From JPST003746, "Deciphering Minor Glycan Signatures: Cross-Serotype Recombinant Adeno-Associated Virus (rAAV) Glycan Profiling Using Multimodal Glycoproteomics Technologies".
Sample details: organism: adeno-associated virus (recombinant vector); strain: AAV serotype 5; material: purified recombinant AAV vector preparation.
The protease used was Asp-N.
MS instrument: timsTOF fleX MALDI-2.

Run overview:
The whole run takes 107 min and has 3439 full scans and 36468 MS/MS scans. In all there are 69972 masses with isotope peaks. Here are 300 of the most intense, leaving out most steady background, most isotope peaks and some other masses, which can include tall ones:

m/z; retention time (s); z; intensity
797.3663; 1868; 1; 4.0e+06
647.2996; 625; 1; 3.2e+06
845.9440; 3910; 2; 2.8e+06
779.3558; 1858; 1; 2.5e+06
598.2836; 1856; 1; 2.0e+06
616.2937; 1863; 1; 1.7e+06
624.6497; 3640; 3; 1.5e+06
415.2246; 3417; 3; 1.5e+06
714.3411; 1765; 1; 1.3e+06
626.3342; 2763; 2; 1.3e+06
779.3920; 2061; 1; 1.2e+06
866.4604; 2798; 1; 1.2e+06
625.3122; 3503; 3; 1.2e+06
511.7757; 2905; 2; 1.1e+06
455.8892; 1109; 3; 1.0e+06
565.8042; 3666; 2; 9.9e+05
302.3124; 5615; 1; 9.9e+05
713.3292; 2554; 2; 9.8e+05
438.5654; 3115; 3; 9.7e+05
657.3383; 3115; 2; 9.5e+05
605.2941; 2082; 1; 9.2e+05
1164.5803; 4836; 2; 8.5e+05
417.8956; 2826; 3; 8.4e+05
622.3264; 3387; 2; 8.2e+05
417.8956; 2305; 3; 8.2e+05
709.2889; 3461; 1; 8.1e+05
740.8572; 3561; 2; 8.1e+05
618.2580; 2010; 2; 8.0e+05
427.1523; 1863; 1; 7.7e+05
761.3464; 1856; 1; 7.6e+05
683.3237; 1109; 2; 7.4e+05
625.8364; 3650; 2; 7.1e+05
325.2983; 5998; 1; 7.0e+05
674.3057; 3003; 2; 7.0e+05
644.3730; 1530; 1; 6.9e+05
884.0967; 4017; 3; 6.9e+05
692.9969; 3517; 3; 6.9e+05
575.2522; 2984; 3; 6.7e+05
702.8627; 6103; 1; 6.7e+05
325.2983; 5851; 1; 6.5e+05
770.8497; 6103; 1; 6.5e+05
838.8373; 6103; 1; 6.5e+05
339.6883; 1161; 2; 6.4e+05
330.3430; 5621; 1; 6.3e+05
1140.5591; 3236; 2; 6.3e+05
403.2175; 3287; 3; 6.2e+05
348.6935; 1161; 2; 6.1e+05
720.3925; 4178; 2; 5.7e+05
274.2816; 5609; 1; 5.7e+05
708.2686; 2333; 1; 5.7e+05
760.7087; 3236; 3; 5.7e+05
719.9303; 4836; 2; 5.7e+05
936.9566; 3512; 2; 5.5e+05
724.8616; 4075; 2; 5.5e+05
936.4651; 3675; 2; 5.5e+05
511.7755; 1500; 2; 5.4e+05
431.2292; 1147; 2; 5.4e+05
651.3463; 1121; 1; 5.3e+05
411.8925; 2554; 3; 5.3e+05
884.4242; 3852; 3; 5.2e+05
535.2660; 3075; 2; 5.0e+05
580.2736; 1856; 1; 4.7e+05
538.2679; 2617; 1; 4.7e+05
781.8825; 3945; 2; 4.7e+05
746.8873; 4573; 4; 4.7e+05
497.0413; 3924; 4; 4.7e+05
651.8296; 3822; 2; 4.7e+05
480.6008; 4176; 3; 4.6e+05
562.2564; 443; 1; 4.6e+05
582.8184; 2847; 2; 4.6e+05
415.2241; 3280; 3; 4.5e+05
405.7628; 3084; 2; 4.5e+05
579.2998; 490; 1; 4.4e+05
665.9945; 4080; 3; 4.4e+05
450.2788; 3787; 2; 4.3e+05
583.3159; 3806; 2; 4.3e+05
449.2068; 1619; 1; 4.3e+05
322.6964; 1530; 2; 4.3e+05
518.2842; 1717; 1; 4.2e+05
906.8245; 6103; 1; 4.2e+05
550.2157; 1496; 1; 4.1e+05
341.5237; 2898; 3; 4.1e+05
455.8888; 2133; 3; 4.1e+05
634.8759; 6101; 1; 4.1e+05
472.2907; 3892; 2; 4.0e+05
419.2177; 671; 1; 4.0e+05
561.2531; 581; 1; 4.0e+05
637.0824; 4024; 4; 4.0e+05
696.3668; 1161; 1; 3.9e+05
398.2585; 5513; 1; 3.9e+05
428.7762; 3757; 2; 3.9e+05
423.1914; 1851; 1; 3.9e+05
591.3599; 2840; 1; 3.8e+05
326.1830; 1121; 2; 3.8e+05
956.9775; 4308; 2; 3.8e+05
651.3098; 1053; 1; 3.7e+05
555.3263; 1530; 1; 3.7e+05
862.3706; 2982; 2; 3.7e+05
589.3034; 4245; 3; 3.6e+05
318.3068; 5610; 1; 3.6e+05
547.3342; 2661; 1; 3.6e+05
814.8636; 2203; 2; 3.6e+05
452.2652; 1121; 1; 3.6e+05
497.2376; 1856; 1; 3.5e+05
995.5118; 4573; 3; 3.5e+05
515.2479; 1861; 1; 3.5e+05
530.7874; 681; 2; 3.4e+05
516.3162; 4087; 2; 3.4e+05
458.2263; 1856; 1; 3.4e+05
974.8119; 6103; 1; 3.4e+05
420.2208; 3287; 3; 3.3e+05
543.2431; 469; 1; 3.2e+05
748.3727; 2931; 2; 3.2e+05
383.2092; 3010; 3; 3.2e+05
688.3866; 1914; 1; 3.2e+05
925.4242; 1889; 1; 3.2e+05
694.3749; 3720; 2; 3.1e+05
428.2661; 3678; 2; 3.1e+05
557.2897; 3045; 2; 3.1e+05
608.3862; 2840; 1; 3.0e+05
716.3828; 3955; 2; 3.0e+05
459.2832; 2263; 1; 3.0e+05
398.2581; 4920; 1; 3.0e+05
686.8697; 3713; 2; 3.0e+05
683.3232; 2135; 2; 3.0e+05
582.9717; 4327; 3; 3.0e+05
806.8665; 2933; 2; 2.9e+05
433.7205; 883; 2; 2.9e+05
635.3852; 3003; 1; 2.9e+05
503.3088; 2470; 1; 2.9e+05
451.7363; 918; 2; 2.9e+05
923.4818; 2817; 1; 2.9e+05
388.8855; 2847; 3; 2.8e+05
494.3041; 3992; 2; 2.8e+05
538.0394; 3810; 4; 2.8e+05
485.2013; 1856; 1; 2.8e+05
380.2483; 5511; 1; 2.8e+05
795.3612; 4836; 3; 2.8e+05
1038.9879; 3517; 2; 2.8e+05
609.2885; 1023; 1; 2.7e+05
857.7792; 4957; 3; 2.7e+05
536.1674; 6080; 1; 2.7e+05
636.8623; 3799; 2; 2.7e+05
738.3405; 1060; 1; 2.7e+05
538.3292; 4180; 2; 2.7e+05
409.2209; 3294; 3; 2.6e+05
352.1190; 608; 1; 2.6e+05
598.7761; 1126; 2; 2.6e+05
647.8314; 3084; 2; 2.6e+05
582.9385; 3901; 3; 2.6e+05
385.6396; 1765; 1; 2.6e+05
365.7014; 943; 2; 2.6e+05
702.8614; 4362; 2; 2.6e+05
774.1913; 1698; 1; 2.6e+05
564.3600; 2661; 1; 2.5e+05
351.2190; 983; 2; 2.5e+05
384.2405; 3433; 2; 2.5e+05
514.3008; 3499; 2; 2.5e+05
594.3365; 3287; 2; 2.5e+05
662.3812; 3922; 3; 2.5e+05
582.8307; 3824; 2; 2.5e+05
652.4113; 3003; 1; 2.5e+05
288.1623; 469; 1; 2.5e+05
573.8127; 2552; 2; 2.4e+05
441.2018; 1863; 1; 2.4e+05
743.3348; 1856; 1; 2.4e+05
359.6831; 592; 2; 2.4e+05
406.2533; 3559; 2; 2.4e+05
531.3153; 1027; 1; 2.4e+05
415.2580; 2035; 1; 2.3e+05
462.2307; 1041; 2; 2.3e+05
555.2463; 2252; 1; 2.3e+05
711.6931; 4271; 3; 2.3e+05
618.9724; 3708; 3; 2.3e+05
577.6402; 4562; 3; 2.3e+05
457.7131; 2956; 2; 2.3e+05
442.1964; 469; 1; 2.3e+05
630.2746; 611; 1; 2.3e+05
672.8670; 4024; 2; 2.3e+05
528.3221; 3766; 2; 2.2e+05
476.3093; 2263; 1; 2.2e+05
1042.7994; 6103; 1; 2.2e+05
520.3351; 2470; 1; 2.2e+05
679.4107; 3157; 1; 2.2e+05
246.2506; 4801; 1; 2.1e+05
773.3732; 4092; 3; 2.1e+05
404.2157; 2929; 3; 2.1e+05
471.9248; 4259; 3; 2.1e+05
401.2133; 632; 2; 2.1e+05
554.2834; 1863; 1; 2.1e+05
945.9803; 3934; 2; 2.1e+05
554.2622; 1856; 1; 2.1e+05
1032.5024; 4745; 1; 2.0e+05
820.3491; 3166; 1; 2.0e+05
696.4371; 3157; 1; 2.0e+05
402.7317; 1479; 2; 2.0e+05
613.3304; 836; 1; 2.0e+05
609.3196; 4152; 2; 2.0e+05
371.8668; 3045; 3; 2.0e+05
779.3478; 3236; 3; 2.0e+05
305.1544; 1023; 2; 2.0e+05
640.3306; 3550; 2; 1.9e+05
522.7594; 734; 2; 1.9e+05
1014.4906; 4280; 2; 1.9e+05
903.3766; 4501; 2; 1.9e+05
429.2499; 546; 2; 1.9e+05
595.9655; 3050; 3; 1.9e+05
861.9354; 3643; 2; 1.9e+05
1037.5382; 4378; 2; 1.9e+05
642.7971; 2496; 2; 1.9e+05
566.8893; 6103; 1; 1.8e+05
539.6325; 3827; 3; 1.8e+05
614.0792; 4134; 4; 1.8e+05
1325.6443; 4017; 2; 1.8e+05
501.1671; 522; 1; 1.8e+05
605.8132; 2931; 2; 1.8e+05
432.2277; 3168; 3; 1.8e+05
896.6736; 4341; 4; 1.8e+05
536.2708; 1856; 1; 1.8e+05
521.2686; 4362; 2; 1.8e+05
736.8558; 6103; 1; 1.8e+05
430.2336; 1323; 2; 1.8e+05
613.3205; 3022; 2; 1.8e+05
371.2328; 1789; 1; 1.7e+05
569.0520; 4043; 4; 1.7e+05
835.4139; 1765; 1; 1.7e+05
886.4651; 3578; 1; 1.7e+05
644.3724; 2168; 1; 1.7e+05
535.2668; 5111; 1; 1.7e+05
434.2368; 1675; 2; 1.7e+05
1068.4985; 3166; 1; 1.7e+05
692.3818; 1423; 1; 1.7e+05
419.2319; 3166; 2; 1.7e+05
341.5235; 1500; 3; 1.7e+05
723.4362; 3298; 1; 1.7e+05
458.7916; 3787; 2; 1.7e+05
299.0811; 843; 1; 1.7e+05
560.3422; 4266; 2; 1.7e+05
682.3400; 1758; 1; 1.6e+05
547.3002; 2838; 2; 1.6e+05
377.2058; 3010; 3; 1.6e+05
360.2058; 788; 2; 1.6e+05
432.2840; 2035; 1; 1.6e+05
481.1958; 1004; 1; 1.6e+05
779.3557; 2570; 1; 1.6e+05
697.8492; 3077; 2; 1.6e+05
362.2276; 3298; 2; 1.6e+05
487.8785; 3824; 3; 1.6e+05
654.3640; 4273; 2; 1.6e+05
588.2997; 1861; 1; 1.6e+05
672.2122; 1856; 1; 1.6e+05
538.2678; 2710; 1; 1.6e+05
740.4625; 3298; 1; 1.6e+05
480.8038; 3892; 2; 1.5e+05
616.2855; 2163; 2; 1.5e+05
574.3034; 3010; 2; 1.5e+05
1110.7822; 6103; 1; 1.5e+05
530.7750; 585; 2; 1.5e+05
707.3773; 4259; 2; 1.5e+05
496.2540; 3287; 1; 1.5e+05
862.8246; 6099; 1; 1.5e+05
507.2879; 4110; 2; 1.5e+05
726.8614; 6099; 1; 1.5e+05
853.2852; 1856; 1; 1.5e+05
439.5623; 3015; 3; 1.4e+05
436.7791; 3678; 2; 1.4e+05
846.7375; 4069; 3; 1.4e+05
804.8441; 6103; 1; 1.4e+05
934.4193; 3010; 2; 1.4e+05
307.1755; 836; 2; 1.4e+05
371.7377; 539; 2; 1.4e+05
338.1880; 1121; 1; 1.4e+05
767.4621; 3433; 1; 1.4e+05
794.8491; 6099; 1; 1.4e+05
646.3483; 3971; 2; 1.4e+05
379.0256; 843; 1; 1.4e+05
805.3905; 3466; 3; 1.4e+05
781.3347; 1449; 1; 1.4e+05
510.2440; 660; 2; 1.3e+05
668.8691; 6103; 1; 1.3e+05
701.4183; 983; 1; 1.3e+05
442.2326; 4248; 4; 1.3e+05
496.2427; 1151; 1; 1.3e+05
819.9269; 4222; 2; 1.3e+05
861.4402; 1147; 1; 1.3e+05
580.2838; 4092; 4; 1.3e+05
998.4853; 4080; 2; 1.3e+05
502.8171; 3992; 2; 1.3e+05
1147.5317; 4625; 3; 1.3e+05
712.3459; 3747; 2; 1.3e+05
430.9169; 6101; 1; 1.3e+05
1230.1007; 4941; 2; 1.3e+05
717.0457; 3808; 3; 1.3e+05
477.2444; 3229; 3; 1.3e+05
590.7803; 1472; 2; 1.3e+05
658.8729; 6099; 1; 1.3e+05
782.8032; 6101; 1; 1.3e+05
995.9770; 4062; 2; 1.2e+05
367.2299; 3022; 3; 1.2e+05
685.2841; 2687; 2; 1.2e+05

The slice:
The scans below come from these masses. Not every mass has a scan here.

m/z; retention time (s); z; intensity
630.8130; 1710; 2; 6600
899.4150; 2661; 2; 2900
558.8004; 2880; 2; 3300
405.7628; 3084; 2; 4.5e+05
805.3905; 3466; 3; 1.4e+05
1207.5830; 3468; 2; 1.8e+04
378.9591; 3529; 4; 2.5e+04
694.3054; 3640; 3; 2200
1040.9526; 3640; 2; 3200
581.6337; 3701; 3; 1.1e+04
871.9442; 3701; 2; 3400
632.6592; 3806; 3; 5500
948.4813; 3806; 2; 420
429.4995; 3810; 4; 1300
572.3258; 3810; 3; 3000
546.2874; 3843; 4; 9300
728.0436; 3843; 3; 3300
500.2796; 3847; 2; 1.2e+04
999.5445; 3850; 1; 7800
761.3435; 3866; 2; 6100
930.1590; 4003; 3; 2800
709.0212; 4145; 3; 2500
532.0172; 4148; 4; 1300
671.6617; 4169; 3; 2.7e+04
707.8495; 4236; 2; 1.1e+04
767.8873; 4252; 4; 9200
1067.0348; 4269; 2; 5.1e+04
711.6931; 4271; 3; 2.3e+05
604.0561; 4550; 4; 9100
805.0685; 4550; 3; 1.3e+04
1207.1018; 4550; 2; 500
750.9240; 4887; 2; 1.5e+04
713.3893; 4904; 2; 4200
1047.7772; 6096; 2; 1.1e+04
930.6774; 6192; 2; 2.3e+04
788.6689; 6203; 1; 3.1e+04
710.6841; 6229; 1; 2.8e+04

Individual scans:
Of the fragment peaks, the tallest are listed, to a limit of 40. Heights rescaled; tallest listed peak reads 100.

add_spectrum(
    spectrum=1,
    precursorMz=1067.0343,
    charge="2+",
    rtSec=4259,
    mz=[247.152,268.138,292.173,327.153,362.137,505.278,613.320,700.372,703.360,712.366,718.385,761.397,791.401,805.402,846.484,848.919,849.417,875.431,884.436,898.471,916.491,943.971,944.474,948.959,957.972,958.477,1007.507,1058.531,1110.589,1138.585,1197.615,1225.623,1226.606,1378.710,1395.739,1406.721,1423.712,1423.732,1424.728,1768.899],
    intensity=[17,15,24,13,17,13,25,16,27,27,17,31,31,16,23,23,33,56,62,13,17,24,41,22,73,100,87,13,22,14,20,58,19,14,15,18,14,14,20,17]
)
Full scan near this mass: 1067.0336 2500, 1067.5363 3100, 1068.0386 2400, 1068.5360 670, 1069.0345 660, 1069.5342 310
Matched peaks:
ion	m/z
b6+	761.397
b9+ +IYT	1138.585
b10+ +S	1225.623
b10++	613.320
b12+ +PT	1423.712
b12++	712.366
b13++ +W	805.402
b14++ +S	848.919
b15++ +A	884.436
b16++ +F	957.972
b17++ +V	1007.507
b3-H2O+	362.137
b12-H2O++	703.360
b15-H2O++	875.431
b16-H2O++	948.959
a9+	1110.589
precursor-NH3++	1058.531
internal PRIYTS	718.385
b14++ iso1	849.417
b16++ iso1	958.477
Candidate: DTYKPRIYTSPTWSAFVT, very high

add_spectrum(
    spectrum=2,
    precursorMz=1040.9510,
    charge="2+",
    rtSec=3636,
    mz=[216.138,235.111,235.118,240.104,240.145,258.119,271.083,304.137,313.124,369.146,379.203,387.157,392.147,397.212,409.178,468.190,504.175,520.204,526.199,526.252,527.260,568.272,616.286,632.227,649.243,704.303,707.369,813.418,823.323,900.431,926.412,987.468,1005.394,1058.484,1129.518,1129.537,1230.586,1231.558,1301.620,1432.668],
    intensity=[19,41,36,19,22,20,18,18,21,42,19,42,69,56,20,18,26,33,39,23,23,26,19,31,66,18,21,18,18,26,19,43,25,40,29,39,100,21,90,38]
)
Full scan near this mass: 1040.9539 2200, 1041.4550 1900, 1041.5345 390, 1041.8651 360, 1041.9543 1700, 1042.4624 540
Matched peaks:
ion	m/z
y3+ +KSY	397.212
y4+ +E	526.252
y8+	900.431
y9+ +S	987.468
y10+ +A	1058.484
y11+ +A	1129.537
y12+ +T	1230.586
y13+ +A	1301.620
y14+ +M	1432.668
b3+ +DFE	392.147
b4+ +Q	520.204
b5+ +E	649.243
y3-H2O+	379.203
b5-NH3+	632.227
b9-H2O+	1005.394
a2+	235.111
Candidate: DFEQEMATAASSSSLEKSY, very high

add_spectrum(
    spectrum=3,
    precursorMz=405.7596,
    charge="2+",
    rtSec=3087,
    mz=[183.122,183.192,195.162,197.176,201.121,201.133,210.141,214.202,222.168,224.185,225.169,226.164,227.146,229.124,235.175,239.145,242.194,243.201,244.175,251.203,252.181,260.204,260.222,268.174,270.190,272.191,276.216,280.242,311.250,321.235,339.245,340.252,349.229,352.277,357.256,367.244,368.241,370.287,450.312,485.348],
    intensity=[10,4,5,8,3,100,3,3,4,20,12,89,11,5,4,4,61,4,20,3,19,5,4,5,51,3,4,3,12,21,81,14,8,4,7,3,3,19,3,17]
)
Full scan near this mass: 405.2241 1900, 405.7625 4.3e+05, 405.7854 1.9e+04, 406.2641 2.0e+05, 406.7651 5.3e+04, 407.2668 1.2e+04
Matched peaks:
ion	m/z
y3+ +LKP	357.256
y4+ +K	485.348
a2+	201.121
Candidate: DLPKLKP, high

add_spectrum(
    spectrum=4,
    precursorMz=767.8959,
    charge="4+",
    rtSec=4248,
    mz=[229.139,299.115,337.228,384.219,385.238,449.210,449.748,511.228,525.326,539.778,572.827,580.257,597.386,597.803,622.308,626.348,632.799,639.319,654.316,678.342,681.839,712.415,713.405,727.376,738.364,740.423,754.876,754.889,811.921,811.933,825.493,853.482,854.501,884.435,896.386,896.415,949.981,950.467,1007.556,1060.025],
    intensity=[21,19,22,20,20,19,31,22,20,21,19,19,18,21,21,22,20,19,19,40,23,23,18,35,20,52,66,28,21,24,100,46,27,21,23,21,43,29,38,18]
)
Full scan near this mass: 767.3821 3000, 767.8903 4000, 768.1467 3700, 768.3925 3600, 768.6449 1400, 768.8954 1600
Matched peaks:
ion	m/z
y8++	449.748
y15++	754.876
y18++ +NYL	949.981
y20++ +GY	1060.025
b8+	853.482
b10+ +PG	1007.556
y17-NH3++	884.435
b5-NH3+	511.228
a8+	825.493
Candidate: DQARGLVLPGYNYLGPGNGLDRGEPVNRA, low

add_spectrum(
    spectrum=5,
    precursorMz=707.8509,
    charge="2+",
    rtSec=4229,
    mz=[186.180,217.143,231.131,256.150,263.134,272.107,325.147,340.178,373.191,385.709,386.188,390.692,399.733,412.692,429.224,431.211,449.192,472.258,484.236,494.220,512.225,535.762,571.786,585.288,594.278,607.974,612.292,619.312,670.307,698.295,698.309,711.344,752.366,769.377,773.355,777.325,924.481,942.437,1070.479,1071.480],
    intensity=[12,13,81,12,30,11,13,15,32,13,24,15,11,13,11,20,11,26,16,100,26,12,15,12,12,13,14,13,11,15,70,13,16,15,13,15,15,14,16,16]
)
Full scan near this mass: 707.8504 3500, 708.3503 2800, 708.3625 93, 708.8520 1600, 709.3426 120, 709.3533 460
Matched peaks:
ion	m/z
b4+	512.225
b5+ +W	698.309
b7+ +PF	942.437
b8+ +Q	1070.479
b9++ +V	585.288
b4-H2O+	494.220
a4+	484.236
internal WPF	431.211
internal PFQV	472.258
b8+ iso1	1071.480
Candidate: DMKHWPFQVIN, very high

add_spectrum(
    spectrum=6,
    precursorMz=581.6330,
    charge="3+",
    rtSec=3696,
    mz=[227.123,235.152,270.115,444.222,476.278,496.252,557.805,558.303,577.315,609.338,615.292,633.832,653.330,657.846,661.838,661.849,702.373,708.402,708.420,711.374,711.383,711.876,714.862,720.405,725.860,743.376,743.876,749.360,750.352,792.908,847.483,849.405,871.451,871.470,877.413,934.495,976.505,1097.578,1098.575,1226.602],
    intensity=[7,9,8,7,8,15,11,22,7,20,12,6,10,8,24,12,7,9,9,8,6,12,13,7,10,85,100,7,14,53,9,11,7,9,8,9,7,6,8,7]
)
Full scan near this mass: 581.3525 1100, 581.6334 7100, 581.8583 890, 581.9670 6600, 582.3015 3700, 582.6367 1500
Matched peaks:
ion	m/z
y4+	496.252
y5+ +L	609.338
y6+ +V	708.402
y7+ +Y	871.470
y9++ +SR	557.805
y11++ +AE	657.846
y12++ +N	714.862
y13++ +G	743.376
y14++ +V	792.908
y9-NH3+	1097.578
y10-NH3+	1226.602
internal AESR	444.222
y13++ iso1	743.876
y9-NH3+ iso1	1098.575
Candidate: SAVGNAESRYVLTGRY, very high

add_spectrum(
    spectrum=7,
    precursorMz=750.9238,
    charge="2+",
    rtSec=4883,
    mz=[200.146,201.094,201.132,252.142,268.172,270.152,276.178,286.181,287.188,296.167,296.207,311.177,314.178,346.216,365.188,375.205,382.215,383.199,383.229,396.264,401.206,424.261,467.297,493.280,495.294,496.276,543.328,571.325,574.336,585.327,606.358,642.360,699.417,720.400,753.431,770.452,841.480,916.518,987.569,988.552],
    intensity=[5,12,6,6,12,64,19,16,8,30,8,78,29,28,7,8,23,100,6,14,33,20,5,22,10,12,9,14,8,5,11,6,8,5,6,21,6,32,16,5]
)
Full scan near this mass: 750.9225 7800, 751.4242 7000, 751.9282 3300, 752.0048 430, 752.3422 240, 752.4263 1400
Matched peaks:
ion	m/z
y5+	493.280
y6+ +I	606.358
y7+ +N	720.400
y9+ +PV	916.518
y10+ +A	987.569
b4+	401.206
b6+ +LA	585.327
b12++	642.360
b4-H2O+	383.199
b5-H2O+	496.276
a3+	286.181
internal NIF	375.205
internal PVNIF	571.325
internal PVNIFK	699.417
Candidate: (+42.01)-ASLSLAPVNIFKAGA, very high

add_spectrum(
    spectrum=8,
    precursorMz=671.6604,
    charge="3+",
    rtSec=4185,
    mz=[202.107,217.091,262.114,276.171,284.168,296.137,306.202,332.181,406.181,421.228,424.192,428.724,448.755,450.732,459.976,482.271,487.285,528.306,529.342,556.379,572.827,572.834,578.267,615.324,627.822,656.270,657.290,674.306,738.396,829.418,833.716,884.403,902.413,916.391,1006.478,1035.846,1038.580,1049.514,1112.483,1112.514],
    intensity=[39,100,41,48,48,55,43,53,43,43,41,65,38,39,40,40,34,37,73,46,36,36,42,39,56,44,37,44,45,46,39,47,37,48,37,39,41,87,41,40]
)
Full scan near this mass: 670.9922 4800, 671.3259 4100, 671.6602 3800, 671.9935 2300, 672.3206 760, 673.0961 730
Matched peaks:
ion	m/z
y7+	884.403
y9+ +PM	1112.514
b6+	674.306
Candidate: DEQTTVKVPMM(+15.99)NRLGMF, very low; alternatively DEQTTVKVPMMNRLGM(+15.99)F, very low

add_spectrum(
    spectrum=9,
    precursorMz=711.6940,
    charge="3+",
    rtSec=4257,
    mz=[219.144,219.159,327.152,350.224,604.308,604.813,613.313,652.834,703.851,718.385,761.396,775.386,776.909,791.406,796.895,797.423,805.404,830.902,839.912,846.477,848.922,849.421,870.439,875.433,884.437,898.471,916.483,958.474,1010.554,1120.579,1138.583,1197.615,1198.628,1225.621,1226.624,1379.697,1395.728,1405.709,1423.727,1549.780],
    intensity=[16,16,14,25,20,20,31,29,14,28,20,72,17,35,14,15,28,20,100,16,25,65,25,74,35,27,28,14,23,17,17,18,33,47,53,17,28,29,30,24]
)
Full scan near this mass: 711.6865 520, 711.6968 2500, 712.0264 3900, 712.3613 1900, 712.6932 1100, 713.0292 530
Same neutral mass as scan 1, at another charge and at about the same time. The peaks in common include scan 1's b6+, b9+, b10+, b10++, b12+, b13++, b14++ and b15++.
Matched peaks:
ion	m/z
b6+	761.396
b9+ +IYT	1138.583
b10+ +S	1225.621
b10++	613.313
b12+ +PT	1423.727
b13++ +W	805.404
b14++ +S	848.922
b15++ +A	884.437
b9-H2O+	1120.579
b10-H2O++	604.308
b11-H2O++	652.834
b12-H2O+	1405.709
b12-NH3++	703.851
b13-NH3++	796.895
b14-H2O++	839.912
b15-H2O++	875.433
a12+	1395.728
internal PRIYTS	718.385
b10-H2O++ iso1	604.813
b10+ iso1	1226.624
Candidate: DTYKPRIYTSPTWSAFVT, high

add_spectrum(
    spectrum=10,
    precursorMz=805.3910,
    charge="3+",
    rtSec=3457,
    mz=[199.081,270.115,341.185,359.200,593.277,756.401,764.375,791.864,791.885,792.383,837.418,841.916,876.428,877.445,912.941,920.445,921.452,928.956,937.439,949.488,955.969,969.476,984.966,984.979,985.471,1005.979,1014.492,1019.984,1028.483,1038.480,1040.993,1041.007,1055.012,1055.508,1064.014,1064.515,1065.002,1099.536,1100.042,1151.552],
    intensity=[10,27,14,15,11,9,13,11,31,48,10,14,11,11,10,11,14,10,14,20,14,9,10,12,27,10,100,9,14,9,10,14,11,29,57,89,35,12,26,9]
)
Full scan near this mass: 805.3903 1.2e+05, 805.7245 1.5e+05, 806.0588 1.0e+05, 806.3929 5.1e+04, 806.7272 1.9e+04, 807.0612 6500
Matched peaks:
ion	m/z
y9+	937.439
y10+ +T	1038.480
y11+ +L	1151.552
y17++	928.956
y19++ +GN	1014.492
y21++ +AV	1099.536
b18++	984.979
b19++ +S	1028.483
b20++ +A	1064.014
y4-H2O+	341.185
y17-NH3++	920.445
y19-NH3++	1005.979
b16-NH3++	837.418
b19-NH3++	1019.984
b20-H2O++	1055.012
b20-NH3++	1055.508
b20++ iso1	1064.515
y21++ iso1	1100.042
Candidate: ESAVGNAESRYVLTGRYDSAPAT, high

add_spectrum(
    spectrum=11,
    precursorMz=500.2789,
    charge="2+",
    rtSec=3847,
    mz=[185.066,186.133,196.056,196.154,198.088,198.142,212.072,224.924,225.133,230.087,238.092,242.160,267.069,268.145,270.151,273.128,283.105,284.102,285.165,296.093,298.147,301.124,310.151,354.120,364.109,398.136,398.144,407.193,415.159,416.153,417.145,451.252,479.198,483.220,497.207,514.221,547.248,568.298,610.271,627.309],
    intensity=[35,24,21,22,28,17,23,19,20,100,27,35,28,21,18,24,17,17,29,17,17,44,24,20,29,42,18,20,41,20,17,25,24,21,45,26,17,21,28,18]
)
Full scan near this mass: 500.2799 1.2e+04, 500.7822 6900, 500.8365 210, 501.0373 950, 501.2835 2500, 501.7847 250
Matched peaks:
ion	m/z
b4+	415.159
b5+ +V	514.221
b6+ +L	627.309
b3-H2O+	283.105
b4-NH3+	398.136
b5-NH3+	497.207
b6-NH3+	610.271
Candidate: DNANVLLQI, moderate

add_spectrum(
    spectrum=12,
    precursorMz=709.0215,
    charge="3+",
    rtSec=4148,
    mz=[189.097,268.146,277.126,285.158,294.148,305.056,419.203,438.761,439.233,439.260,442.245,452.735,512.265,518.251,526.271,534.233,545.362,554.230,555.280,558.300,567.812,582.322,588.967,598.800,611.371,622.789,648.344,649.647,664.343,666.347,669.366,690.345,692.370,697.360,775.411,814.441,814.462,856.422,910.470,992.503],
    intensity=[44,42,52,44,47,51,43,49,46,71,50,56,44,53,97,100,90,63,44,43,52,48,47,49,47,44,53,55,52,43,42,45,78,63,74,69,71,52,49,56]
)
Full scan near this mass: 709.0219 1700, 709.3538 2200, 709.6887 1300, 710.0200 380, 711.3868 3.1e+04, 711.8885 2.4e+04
Matched peaks:
ion	m/z
y7+	814.462
b4+	534.233
b6+ +IK	775.411
b8++ +FE	526.271
y3-H2O+	285.158
y4-NH3+	442.245
y6-NH3+	669.366
b7-H2O++	452.735
internal DFR	419.203
Candidate: DDFRIKFEMEQNLRQGV, high

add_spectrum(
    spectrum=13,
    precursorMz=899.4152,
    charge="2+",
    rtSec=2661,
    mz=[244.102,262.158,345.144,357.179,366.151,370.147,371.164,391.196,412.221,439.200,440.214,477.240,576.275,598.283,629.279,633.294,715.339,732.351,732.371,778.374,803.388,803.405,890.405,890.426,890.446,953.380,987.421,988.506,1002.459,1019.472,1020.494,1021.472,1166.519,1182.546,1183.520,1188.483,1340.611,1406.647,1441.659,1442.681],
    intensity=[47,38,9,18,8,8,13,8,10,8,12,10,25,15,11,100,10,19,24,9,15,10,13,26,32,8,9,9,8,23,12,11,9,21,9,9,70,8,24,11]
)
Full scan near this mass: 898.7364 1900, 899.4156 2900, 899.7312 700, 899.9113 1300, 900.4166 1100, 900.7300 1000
Matched peaks:
ion	m/z
y3+ +ESR	391.196
y5+ +NA	576.275
y6+ +G	633.294
y7+ +V	732.371
y8+ +A	803.405
y9+ +S	890.426
y10+ +E	1019.472
y11+ +Y	1182.546
y13+ +GT	1340.611
y14+ +T	1441.659
b4+	357.179
y7-NH3+	715.339
y10-NH3+	1002.459
b5-H2O+	440.214
b7-H2O+	598.283
precursor-H2O++	890.405
Candidate: DGALTGTYESAVGNAESR, very high

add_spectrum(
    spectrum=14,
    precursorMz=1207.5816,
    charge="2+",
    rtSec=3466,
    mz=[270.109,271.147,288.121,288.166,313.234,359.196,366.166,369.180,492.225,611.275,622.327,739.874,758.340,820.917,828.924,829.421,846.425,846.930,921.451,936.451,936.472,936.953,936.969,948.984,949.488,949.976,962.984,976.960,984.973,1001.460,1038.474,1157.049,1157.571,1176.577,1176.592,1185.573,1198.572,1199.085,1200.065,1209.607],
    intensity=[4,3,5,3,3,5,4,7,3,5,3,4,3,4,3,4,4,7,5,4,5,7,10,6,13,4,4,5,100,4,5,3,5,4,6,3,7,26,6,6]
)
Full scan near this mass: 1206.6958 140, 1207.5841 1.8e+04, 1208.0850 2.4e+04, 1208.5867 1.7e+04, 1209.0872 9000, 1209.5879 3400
Matched peaks:
ion	m/z
y4+	359.196
y10+	1038.474
y15++	828.924
b3+ +ESA	288.121
b8+	758.340
b10+ +SR	1001.460
b18++	984.973
y18-H2O++	976.960
b3-H2O+	270.109
b4-H2O+	369.180
b7-H2O+	611.275
precursor-H2O++	1198.572
precursor-NH3++	1199.085
internal GRYD	492.225
y15++ iso1	829.421
Candidate: ESAVGNAESRYVLTGRYDSAPAT, high

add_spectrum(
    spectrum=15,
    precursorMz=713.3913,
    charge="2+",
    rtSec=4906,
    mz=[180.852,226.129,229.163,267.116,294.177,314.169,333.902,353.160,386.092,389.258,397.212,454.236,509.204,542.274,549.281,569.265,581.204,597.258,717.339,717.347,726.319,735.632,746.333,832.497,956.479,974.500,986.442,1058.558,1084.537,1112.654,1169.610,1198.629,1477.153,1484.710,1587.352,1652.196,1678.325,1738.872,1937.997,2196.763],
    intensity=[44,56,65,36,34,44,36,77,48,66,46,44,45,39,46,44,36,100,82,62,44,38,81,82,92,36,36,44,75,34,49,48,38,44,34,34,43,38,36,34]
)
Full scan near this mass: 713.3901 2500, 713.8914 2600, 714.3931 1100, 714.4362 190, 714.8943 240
Matched peaks:
ion	m/z
b6+	597.258
b9+ +FLV	956.479
b10+ +Q	1084.537
b7-H2O+	726.319
a6+	569.265
Candidate: DSTVHGFLVQLPL, high

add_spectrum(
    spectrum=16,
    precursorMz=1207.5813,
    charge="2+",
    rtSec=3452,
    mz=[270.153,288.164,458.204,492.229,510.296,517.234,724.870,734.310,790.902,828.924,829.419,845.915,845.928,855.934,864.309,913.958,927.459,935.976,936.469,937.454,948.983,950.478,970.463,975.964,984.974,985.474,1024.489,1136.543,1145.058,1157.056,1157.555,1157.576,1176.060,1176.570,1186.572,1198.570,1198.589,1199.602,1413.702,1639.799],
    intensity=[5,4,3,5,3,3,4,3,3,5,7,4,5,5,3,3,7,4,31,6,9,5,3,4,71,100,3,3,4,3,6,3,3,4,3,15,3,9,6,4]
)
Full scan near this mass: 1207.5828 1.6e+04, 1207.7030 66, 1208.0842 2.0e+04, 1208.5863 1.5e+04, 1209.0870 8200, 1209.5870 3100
Matched peaks:
ion	m/z
y13+	1413.702
y15++ +SR	828.924
b16++	845.928
b17++ +Y	927.459
b18++ +D	984.974
y15-NH3+	1639.799
b18-H2O++	975.964
precursor-H2O++	1198.570
y15++ iso1	829.419
b18++ iso1	985.474
Candidate: ESAVGNAESRYVLTGRYDSAPAT, high

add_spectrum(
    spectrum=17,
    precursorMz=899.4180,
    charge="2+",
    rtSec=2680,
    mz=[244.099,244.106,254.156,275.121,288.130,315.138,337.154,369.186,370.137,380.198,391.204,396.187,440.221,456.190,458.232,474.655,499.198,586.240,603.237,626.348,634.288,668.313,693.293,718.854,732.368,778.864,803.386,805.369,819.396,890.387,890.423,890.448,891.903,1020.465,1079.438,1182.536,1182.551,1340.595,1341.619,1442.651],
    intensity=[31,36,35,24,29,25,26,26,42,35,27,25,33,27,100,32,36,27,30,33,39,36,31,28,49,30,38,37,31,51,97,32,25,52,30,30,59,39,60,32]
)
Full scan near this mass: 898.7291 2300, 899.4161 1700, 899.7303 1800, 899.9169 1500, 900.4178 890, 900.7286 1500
Same precursor as scan 13 and at about the same time. Shared peaks include that scan's y7+, y9+, y11+ and y13+.
Matched peaks:
ion	m/z
y7+	732.368
y8+ +A	803.386
y9+ +S	890.423
y11+ +YE	1182.536
y13+ +GT	1340.595
b5+	458.232
b5-H2O+	440.221
b9-H2O+	890.387
Candidate: DGALTGTYESAVGNAESR, high

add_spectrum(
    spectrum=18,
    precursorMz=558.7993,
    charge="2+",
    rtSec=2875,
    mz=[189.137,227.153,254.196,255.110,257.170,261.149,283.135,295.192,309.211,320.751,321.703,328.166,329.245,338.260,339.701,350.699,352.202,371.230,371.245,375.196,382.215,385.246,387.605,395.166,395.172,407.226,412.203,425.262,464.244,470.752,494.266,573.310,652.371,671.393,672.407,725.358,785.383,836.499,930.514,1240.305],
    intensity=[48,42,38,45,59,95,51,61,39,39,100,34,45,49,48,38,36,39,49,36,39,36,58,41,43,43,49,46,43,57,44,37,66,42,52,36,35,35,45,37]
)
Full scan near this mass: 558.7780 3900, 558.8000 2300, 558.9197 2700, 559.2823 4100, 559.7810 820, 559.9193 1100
Matched peaks:
ion	m/z
y2+ +LE	261.149
y8+	930.514
b6-H2O+	652.371
Candidate: DAKNKLEGLE, low

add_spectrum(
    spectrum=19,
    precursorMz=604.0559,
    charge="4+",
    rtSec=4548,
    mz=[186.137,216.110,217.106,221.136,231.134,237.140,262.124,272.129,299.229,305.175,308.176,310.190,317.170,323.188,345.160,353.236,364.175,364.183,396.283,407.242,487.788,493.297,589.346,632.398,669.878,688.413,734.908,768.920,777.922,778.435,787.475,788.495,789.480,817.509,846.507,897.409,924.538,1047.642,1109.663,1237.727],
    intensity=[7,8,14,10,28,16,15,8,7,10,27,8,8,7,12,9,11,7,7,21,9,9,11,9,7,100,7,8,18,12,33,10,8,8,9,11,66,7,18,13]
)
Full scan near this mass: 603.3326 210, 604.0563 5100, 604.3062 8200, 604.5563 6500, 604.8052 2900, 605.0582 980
Matched peaks:
ion	m/z
y6+	688.413
y7+ +V	787.475
y8+ +H	924.538
y10+ +GK	1109.663
y12+ +GA	1237.727
y13++ +T	669.878
y15++ +SE	777.922
y15-H2O++	768.920
Candidate: DSFNTFFSETGAGKHVPRAVFV, high

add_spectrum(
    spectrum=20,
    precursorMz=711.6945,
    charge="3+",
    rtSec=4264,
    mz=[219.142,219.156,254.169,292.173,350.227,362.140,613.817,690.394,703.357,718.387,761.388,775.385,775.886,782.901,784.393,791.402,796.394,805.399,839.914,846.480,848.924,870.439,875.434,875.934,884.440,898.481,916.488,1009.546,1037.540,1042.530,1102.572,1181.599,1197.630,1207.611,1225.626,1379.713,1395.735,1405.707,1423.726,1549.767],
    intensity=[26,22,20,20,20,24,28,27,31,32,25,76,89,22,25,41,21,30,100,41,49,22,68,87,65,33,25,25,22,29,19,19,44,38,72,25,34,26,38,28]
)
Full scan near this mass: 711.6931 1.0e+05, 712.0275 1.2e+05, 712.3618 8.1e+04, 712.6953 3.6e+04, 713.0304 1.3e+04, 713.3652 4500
The same precursor as scan 9 and at about the same time. Shared peaks include that scan's b6+, b10+, b12+, b13++, b14++ and b15++.
Matched peaks:
ion	m/z
b6+	761.388
b8+ +IY	1037.540
b10+ +TS	1225.626
b12+ +PT	1423.726
b13++ +W	805.399
b14++ +S	848.924
b15++ +A	884.440
b3-H2O+	362.140
b10-H2O+	1207.611
b12-H2O+	1405.707
b12-H2O++	703.357
b13-H2O++	796.394
b14-H2O++	839.914
b15-H2O++	875.434
b15-NH3++	875.934
a8+	1009.546
a10+	1197.630
a12+	1395.735
internal PRIYTS	718.387
Candidate: DTYKPRIYTSPTWSAFVT, high

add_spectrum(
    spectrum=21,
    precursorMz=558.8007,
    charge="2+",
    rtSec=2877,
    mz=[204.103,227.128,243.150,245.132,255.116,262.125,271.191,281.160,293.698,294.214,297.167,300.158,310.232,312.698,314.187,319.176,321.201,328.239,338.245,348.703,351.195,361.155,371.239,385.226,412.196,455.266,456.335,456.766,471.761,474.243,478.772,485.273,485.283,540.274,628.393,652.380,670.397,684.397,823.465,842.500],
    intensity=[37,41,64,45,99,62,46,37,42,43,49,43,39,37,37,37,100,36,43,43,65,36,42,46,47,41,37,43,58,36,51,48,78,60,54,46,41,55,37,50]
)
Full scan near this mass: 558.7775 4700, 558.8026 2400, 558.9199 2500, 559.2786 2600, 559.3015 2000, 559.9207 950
Matched peaks:
ion	m/z
b6+	670.397
b9++ +EGL	485.273
y3-H2O+	300.158
y8-H2O++	456.766
b5-NH3+	540.274
b6-H2O+	652.380
Candidate: DAKNKLEGLE, low

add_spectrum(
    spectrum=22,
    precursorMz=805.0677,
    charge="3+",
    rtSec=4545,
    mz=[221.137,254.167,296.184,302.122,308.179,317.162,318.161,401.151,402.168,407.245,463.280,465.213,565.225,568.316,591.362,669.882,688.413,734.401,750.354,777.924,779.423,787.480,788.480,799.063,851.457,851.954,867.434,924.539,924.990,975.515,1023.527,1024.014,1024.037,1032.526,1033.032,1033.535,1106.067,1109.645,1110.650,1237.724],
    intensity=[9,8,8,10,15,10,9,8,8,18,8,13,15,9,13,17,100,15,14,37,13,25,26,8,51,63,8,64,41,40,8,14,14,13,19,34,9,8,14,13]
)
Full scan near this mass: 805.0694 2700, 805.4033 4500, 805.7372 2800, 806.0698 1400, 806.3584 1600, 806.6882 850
The same neutral mass as scan 19, in a different charge state and at about the same time. Recurring here: that scan's y6+, y7+, y8+, y10+, y12+, y13++ and y15++.
Matched peaks:
ion	m/z
y5+	591.362
y5++	296.184
y6+ +P	688.413
y7+ +V	787.480
y8+ +H	924.539
y10+ +GK	1109.645
y12+ +GA	1237.724
y13++ +T	669.882
y14++ +E	734.401
y15++ +S	777.924
y16++ +F	851.457
y17++ +F	924.990
y18++ +T	975.515
y19++ +N	1032.526
y20++ +F	1106.067
b5+	565.225
y19-H2O++	1023.527
y19-NH3++	1024.014
precursor-H2O+++	799.063
y7+ iso1	788.480
y16++ iso1	851.954
y19-H2O++ iso1	1024.037
y19++ iso1	1033.032
y19++ iso2	1033.535
Candidate: DSFNTFFSETGAGKHVPRAVFV, very high

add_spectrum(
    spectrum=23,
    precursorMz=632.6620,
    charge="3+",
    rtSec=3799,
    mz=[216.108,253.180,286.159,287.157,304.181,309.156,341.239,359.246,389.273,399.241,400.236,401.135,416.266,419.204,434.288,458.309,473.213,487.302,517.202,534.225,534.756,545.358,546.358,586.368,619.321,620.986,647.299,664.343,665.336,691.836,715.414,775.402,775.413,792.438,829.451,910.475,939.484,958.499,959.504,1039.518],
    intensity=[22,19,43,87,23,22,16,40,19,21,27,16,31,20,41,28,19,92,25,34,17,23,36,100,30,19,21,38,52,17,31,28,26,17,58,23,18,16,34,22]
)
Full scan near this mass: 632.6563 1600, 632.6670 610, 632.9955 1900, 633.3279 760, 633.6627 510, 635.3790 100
Matched peaks:
ion	m/z
y3+ +LRQ	416.266
y4+ +A	487.302
y5+ +V	586.368
y6+ +E	715.414
y7+ +N	829.451
y8+ +E	958.499
b4+	534.225
b6+ +LK	775.413
y3-NH3+	399.241
b4-NH3+	517.202
b10-NH3++	647.299
internal DFR	419.204
internal FRLK	545.358
Candidate: DDFRLKYENEVALRQ, very high

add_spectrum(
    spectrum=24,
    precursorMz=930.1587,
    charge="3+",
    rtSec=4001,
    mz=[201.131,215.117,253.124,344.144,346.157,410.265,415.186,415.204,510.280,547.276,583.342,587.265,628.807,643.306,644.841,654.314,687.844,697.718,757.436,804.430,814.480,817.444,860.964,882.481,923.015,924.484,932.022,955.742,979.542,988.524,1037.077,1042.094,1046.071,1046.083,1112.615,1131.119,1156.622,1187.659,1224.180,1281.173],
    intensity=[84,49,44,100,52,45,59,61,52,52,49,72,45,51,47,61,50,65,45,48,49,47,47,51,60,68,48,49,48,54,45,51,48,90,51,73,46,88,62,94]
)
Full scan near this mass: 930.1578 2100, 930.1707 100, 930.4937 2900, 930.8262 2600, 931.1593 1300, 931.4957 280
Matched peaks:
ion	m/z
y17++	882.481
y18++ +V	932.022
y23++	1187.659
b3+ +DID	344.144
b4+ +A	415.186
y18-H2O++	923.015
y20-NH3++	1037.077
precursor-NH3+++	924.484
Candidate: DIDANGILNVTATDKSTGKANKITITN, low

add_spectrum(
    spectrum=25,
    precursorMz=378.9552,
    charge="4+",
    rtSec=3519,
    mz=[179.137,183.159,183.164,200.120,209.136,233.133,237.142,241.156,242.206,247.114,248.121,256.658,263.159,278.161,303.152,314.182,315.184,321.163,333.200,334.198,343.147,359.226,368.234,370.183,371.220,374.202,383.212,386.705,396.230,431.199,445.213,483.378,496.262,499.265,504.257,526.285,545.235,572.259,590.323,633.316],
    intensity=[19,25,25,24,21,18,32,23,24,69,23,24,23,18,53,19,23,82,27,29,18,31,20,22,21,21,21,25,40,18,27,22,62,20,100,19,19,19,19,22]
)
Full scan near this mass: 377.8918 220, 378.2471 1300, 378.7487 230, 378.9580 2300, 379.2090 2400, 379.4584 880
Matched peaks: none
Candidate: not identified

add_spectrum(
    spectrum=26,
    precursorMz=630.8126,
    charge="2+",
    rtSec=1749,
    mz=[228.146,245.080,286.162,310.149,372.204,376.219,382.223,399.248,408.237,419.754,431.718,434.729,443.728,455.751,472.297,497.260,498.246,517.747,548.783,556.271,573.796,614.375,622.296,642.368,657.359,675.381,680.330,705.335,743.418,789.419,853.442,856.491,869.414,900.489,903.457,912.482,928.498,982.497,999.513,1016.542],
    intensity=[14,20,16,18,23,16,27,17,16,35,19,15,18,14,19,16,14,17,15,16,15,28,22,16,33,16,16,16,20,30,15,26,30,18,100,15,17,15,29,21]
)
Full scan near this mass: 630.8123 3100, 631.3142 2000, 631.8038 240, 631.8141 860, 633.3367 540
Matched peaks:
ion	m/z
y7+	789.419
y8+ +N	903.457
y9+ +I	1016.542
b2+ +DE	245.080
b8+	928.498
b9+ +A	999.513
y8-NH3++	443.728
b9-NH3+	982.497
b10-NH3++	556.271
a8+	900.489
precursor-NH3++	622.296
Candidate: DEINKRTAAEN, very high

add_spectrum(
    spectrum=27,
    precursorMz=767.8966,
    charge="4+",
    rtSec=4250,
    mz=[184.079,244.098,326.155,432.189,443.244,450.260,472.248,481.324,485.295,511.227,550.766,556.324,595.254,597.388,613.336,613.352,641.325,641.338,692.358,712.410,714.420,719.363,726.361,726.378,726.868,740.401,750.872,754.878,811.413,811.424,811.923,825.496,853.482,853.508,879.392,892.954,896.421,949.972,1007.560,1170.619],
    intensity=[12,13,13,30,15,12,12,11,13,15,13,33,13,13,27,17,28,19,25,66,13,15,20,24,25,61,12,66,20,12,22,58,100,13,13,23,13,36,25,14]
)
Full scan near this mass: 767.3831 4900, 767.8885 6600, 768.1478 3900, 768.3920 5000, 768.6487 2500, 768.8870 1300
Matched peaks:
ion	m/z
y5+	556.324
y14++	726.378
y15++ +G	754.878
y16++ +L	811.424
y17++ +Y	892.954
y18++ +N	949.972
b6+	641.338
b7+ +V	740.401
b8+ +L	853.482
b10+ +PG	1007.560
b11+ +Y	1170.619
b5-NH3+	511.227
a6+	613.336
a7+	712.410
a8+	825.496
internal PGYN	432.189
internal PGYNY	595.254
y16++ iso1	811.923
Candidate: DQARGLVLPGYNYLGPGNGLDRGEPVNRA, high

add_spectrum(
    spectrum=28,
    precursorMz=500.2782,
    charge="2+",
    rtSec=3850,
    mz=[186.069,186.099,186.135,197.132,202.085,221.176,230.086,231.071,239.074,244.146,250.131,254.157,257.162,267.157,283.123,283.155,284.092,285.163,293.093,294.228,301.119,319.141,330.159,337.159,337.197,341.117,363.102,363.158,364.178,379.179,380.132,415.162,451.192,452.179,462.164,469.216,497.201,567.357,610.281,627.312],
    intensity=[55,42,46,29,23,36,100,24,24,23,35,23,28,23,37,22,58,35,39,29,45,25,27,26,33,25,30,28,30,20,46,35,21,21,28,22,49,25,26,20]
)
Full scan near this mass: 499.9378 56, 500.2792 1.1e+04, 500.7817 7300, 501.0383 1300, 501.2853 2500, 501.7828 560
Matched peaks:
ion	m/z
b3+ +DNA	301.119
b4+ +N	415.162
b6+ +VL	627.312
b3-NH3+	284.092
b5-NH3+	497.201
b6-NH3+	610.281
a2+	202.085
Candidate: DNANVLLQI, high

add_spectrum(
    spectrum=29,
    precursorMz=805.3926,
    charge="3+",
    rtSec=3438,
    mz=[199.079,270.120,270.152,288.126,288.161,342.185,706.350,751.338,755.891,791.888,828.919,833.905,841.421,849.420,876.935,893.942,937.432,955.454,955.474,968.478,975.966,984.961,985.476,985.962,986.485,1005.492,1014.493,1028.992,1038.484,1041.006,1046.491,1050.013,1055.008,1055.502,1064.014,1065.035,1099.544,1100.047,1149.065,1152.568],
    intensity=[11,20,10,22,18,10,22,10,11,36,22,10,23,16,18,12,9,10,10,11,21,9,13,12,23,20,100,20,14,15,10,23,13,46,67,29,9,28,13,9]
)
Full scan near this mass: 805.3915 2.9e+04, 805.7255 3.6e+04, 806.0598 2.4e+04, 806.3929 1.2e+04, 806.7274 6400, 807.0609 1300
The same precursor as scan 10 and at about the same time. The peaks in common include scan 10's b20++, y9+, y10+, y19++ and y21++.
Matched peaks:
ion	m/z
y9+	937.432
y10+ +T	1038.484
y15++	828.919
y19++	1014.493
y21++ +AV	1099.544
b20++	1064.014
y19-H2O++	1005.492
b18-H2O++	975.966
b20-H2O++	1055.008
b20-NH3++	1055.502
Candidate: ESAVGNAESRYVLTGRYDSAPAT, high

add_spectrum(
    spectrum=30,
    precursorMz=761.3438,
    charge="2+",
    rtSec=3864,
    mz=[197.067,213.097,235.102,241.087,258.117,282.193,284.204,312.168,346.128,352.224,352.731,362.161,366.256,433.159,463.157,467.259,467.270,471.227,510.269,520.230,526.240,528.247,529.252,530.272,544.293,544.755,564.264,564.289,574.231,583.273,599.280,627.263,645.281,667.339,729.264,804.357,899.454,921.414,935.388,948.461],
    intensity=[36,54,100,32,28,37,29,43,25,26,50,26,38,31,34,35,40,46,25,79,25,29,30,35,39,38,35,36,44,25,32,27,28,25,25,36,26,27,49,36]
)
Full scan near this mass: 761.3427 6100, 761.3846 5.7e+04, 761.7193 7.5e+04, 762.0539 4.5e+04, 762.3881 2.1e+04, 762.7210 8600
Matched peaks:
ion	m/z
y8+	948.461
b5+	574.231
b6+ +A	645.281
b6-H2O+	627.263
Candidate: DPVC[+45.9877]LAKM[+15.9949]YYSAV, low

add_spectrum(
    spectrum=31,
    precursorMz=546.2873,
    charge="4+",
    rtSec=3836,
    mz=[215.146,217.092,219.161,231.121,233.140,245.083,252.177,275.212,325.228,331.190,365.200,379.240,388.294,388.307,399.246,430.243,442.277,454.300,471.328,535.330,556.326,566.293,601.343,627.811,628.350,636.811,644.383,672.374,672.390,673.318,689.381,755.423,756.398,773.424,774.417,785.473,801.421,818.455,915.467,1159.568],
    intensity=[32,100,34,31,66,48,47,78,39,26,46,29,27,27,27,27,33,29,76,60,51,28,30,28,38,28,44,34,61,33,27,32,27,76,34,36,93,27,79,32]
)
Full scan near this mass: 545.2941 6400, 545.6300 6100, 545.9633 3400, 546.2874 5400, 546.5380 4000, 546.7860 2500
Matched peaks:
ion	m/z
y2+ +KK	275.212
y3+ +L	388.294
y4+ +M(+15.99)	535.330
b6+	756.398
b11++	636.811
y4-CH4SO+	471.328
b11-H2O++	627.811
Candidate: DEINKRTTAENEFVM(+15.99)LKK, high

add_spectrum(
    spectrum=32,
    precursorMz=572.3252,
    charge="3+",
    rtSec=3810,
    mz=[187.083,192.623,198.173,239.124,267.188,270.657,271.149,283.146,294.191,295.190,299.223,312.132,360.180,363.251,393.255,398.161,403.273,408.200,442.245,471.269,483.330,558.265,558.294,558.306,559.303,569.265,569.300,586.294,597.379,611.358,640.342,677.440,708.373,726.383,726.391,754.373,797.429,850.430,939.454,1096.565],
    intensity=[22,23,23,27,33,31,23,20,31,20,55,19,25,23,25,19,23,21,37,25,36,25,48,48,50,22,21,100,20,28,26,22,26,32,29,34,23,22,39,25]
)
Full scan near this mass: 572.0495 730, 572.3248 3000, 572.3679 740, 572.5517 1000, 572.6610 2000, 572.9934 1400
Matched peaks:
ion	m/z
y3+ +VFK	393.255
y6+ +GVK	677.440
b4+	442.245
b6+ +GS	586.294
b8+ +PA	754.373
b10+ +AN	939.454
b6-NH3+	569.265
a8+	726.391
Candidate: DAVRGSPAANVGVKVFK, high

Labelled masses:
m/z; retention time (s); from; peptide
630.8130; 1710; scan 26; DEINKRTAAEN
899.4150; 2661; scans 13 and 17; DGALTGTYESAVGNAESR
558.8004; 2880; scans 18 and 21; DAKNKLEGLE (uncertain)
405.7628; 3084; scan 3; DLPKLKP
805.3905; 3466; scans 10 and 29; ESAVGNAESRYVLTGRYDSAPAT
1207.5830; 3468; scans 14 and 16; ESAVGNAESRYVLTGRYDSAPAT
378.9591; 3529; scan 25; unknown
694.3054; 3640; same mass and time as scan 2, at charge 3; DFEQEMATAASSSSLEKSY
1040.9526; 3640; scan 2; DFEQEMATAASSSSLEKSY
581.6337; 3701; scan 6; SAVGNAESRYVLTGRY
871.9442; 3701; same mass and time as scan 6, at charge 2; SAVGNAESRYVLTGRY
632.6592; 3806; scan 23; DDFRLKYENEVALRQ
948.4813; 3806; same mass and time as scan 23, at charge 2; DDFRLKYENEVALRQ
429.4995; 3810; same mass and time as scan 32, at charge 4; DAVRGSPAANVGVKVFK
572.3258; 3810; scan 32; DAVRGSPAANVGVKVFK
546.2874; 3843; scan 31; DEINKRTTAENEFVM(+15.99)LKK
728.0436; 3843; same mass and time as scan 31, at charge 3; DEINKRTTAENEFVM(+15.99)LKK
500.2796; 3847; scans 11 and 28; DNANVLLQI
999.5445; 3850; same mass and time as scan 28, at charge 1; DNANVLLQI
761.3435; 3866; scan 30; DPVC[+45.9877]LAKM[+15.9949]YYSAV (uncertain)
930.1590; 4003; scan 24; DIDANGILNVTATDKSTGKANKITITN (uncertain)
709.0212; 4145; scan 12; DDFRIKFEMEQNLRQGV
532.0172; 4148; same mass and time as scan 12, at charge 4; DDFRIKFEMEQNLRQGV
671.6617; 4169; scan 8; DEQTTVKVPMM(+15.99)NRLGMF (only a guess)
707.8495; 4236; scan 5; DMKHWPFQVIN
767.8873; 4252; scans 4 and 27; DQARGLVLPGYNYLGPGNGLDRGEPVNRA
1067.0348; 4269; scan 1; DTYKPRIYTSPTWSAFVT
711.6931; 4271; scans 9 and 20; DTYKPRIYTSPTWSAFVT
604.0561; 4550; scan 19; DSFNTFFSETGAGKHVPRAVFV
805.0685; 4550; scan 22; DSFNTFFSETGAGKHVPRAVFV
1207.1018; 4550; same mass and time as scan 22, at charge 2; DSFNTFFSETGAGKHVPRAVFV
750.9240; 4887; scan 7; (+42.01)-ASLSLAPVNIFKAGA
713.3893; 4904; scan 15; DSTVHGFLVQLPL
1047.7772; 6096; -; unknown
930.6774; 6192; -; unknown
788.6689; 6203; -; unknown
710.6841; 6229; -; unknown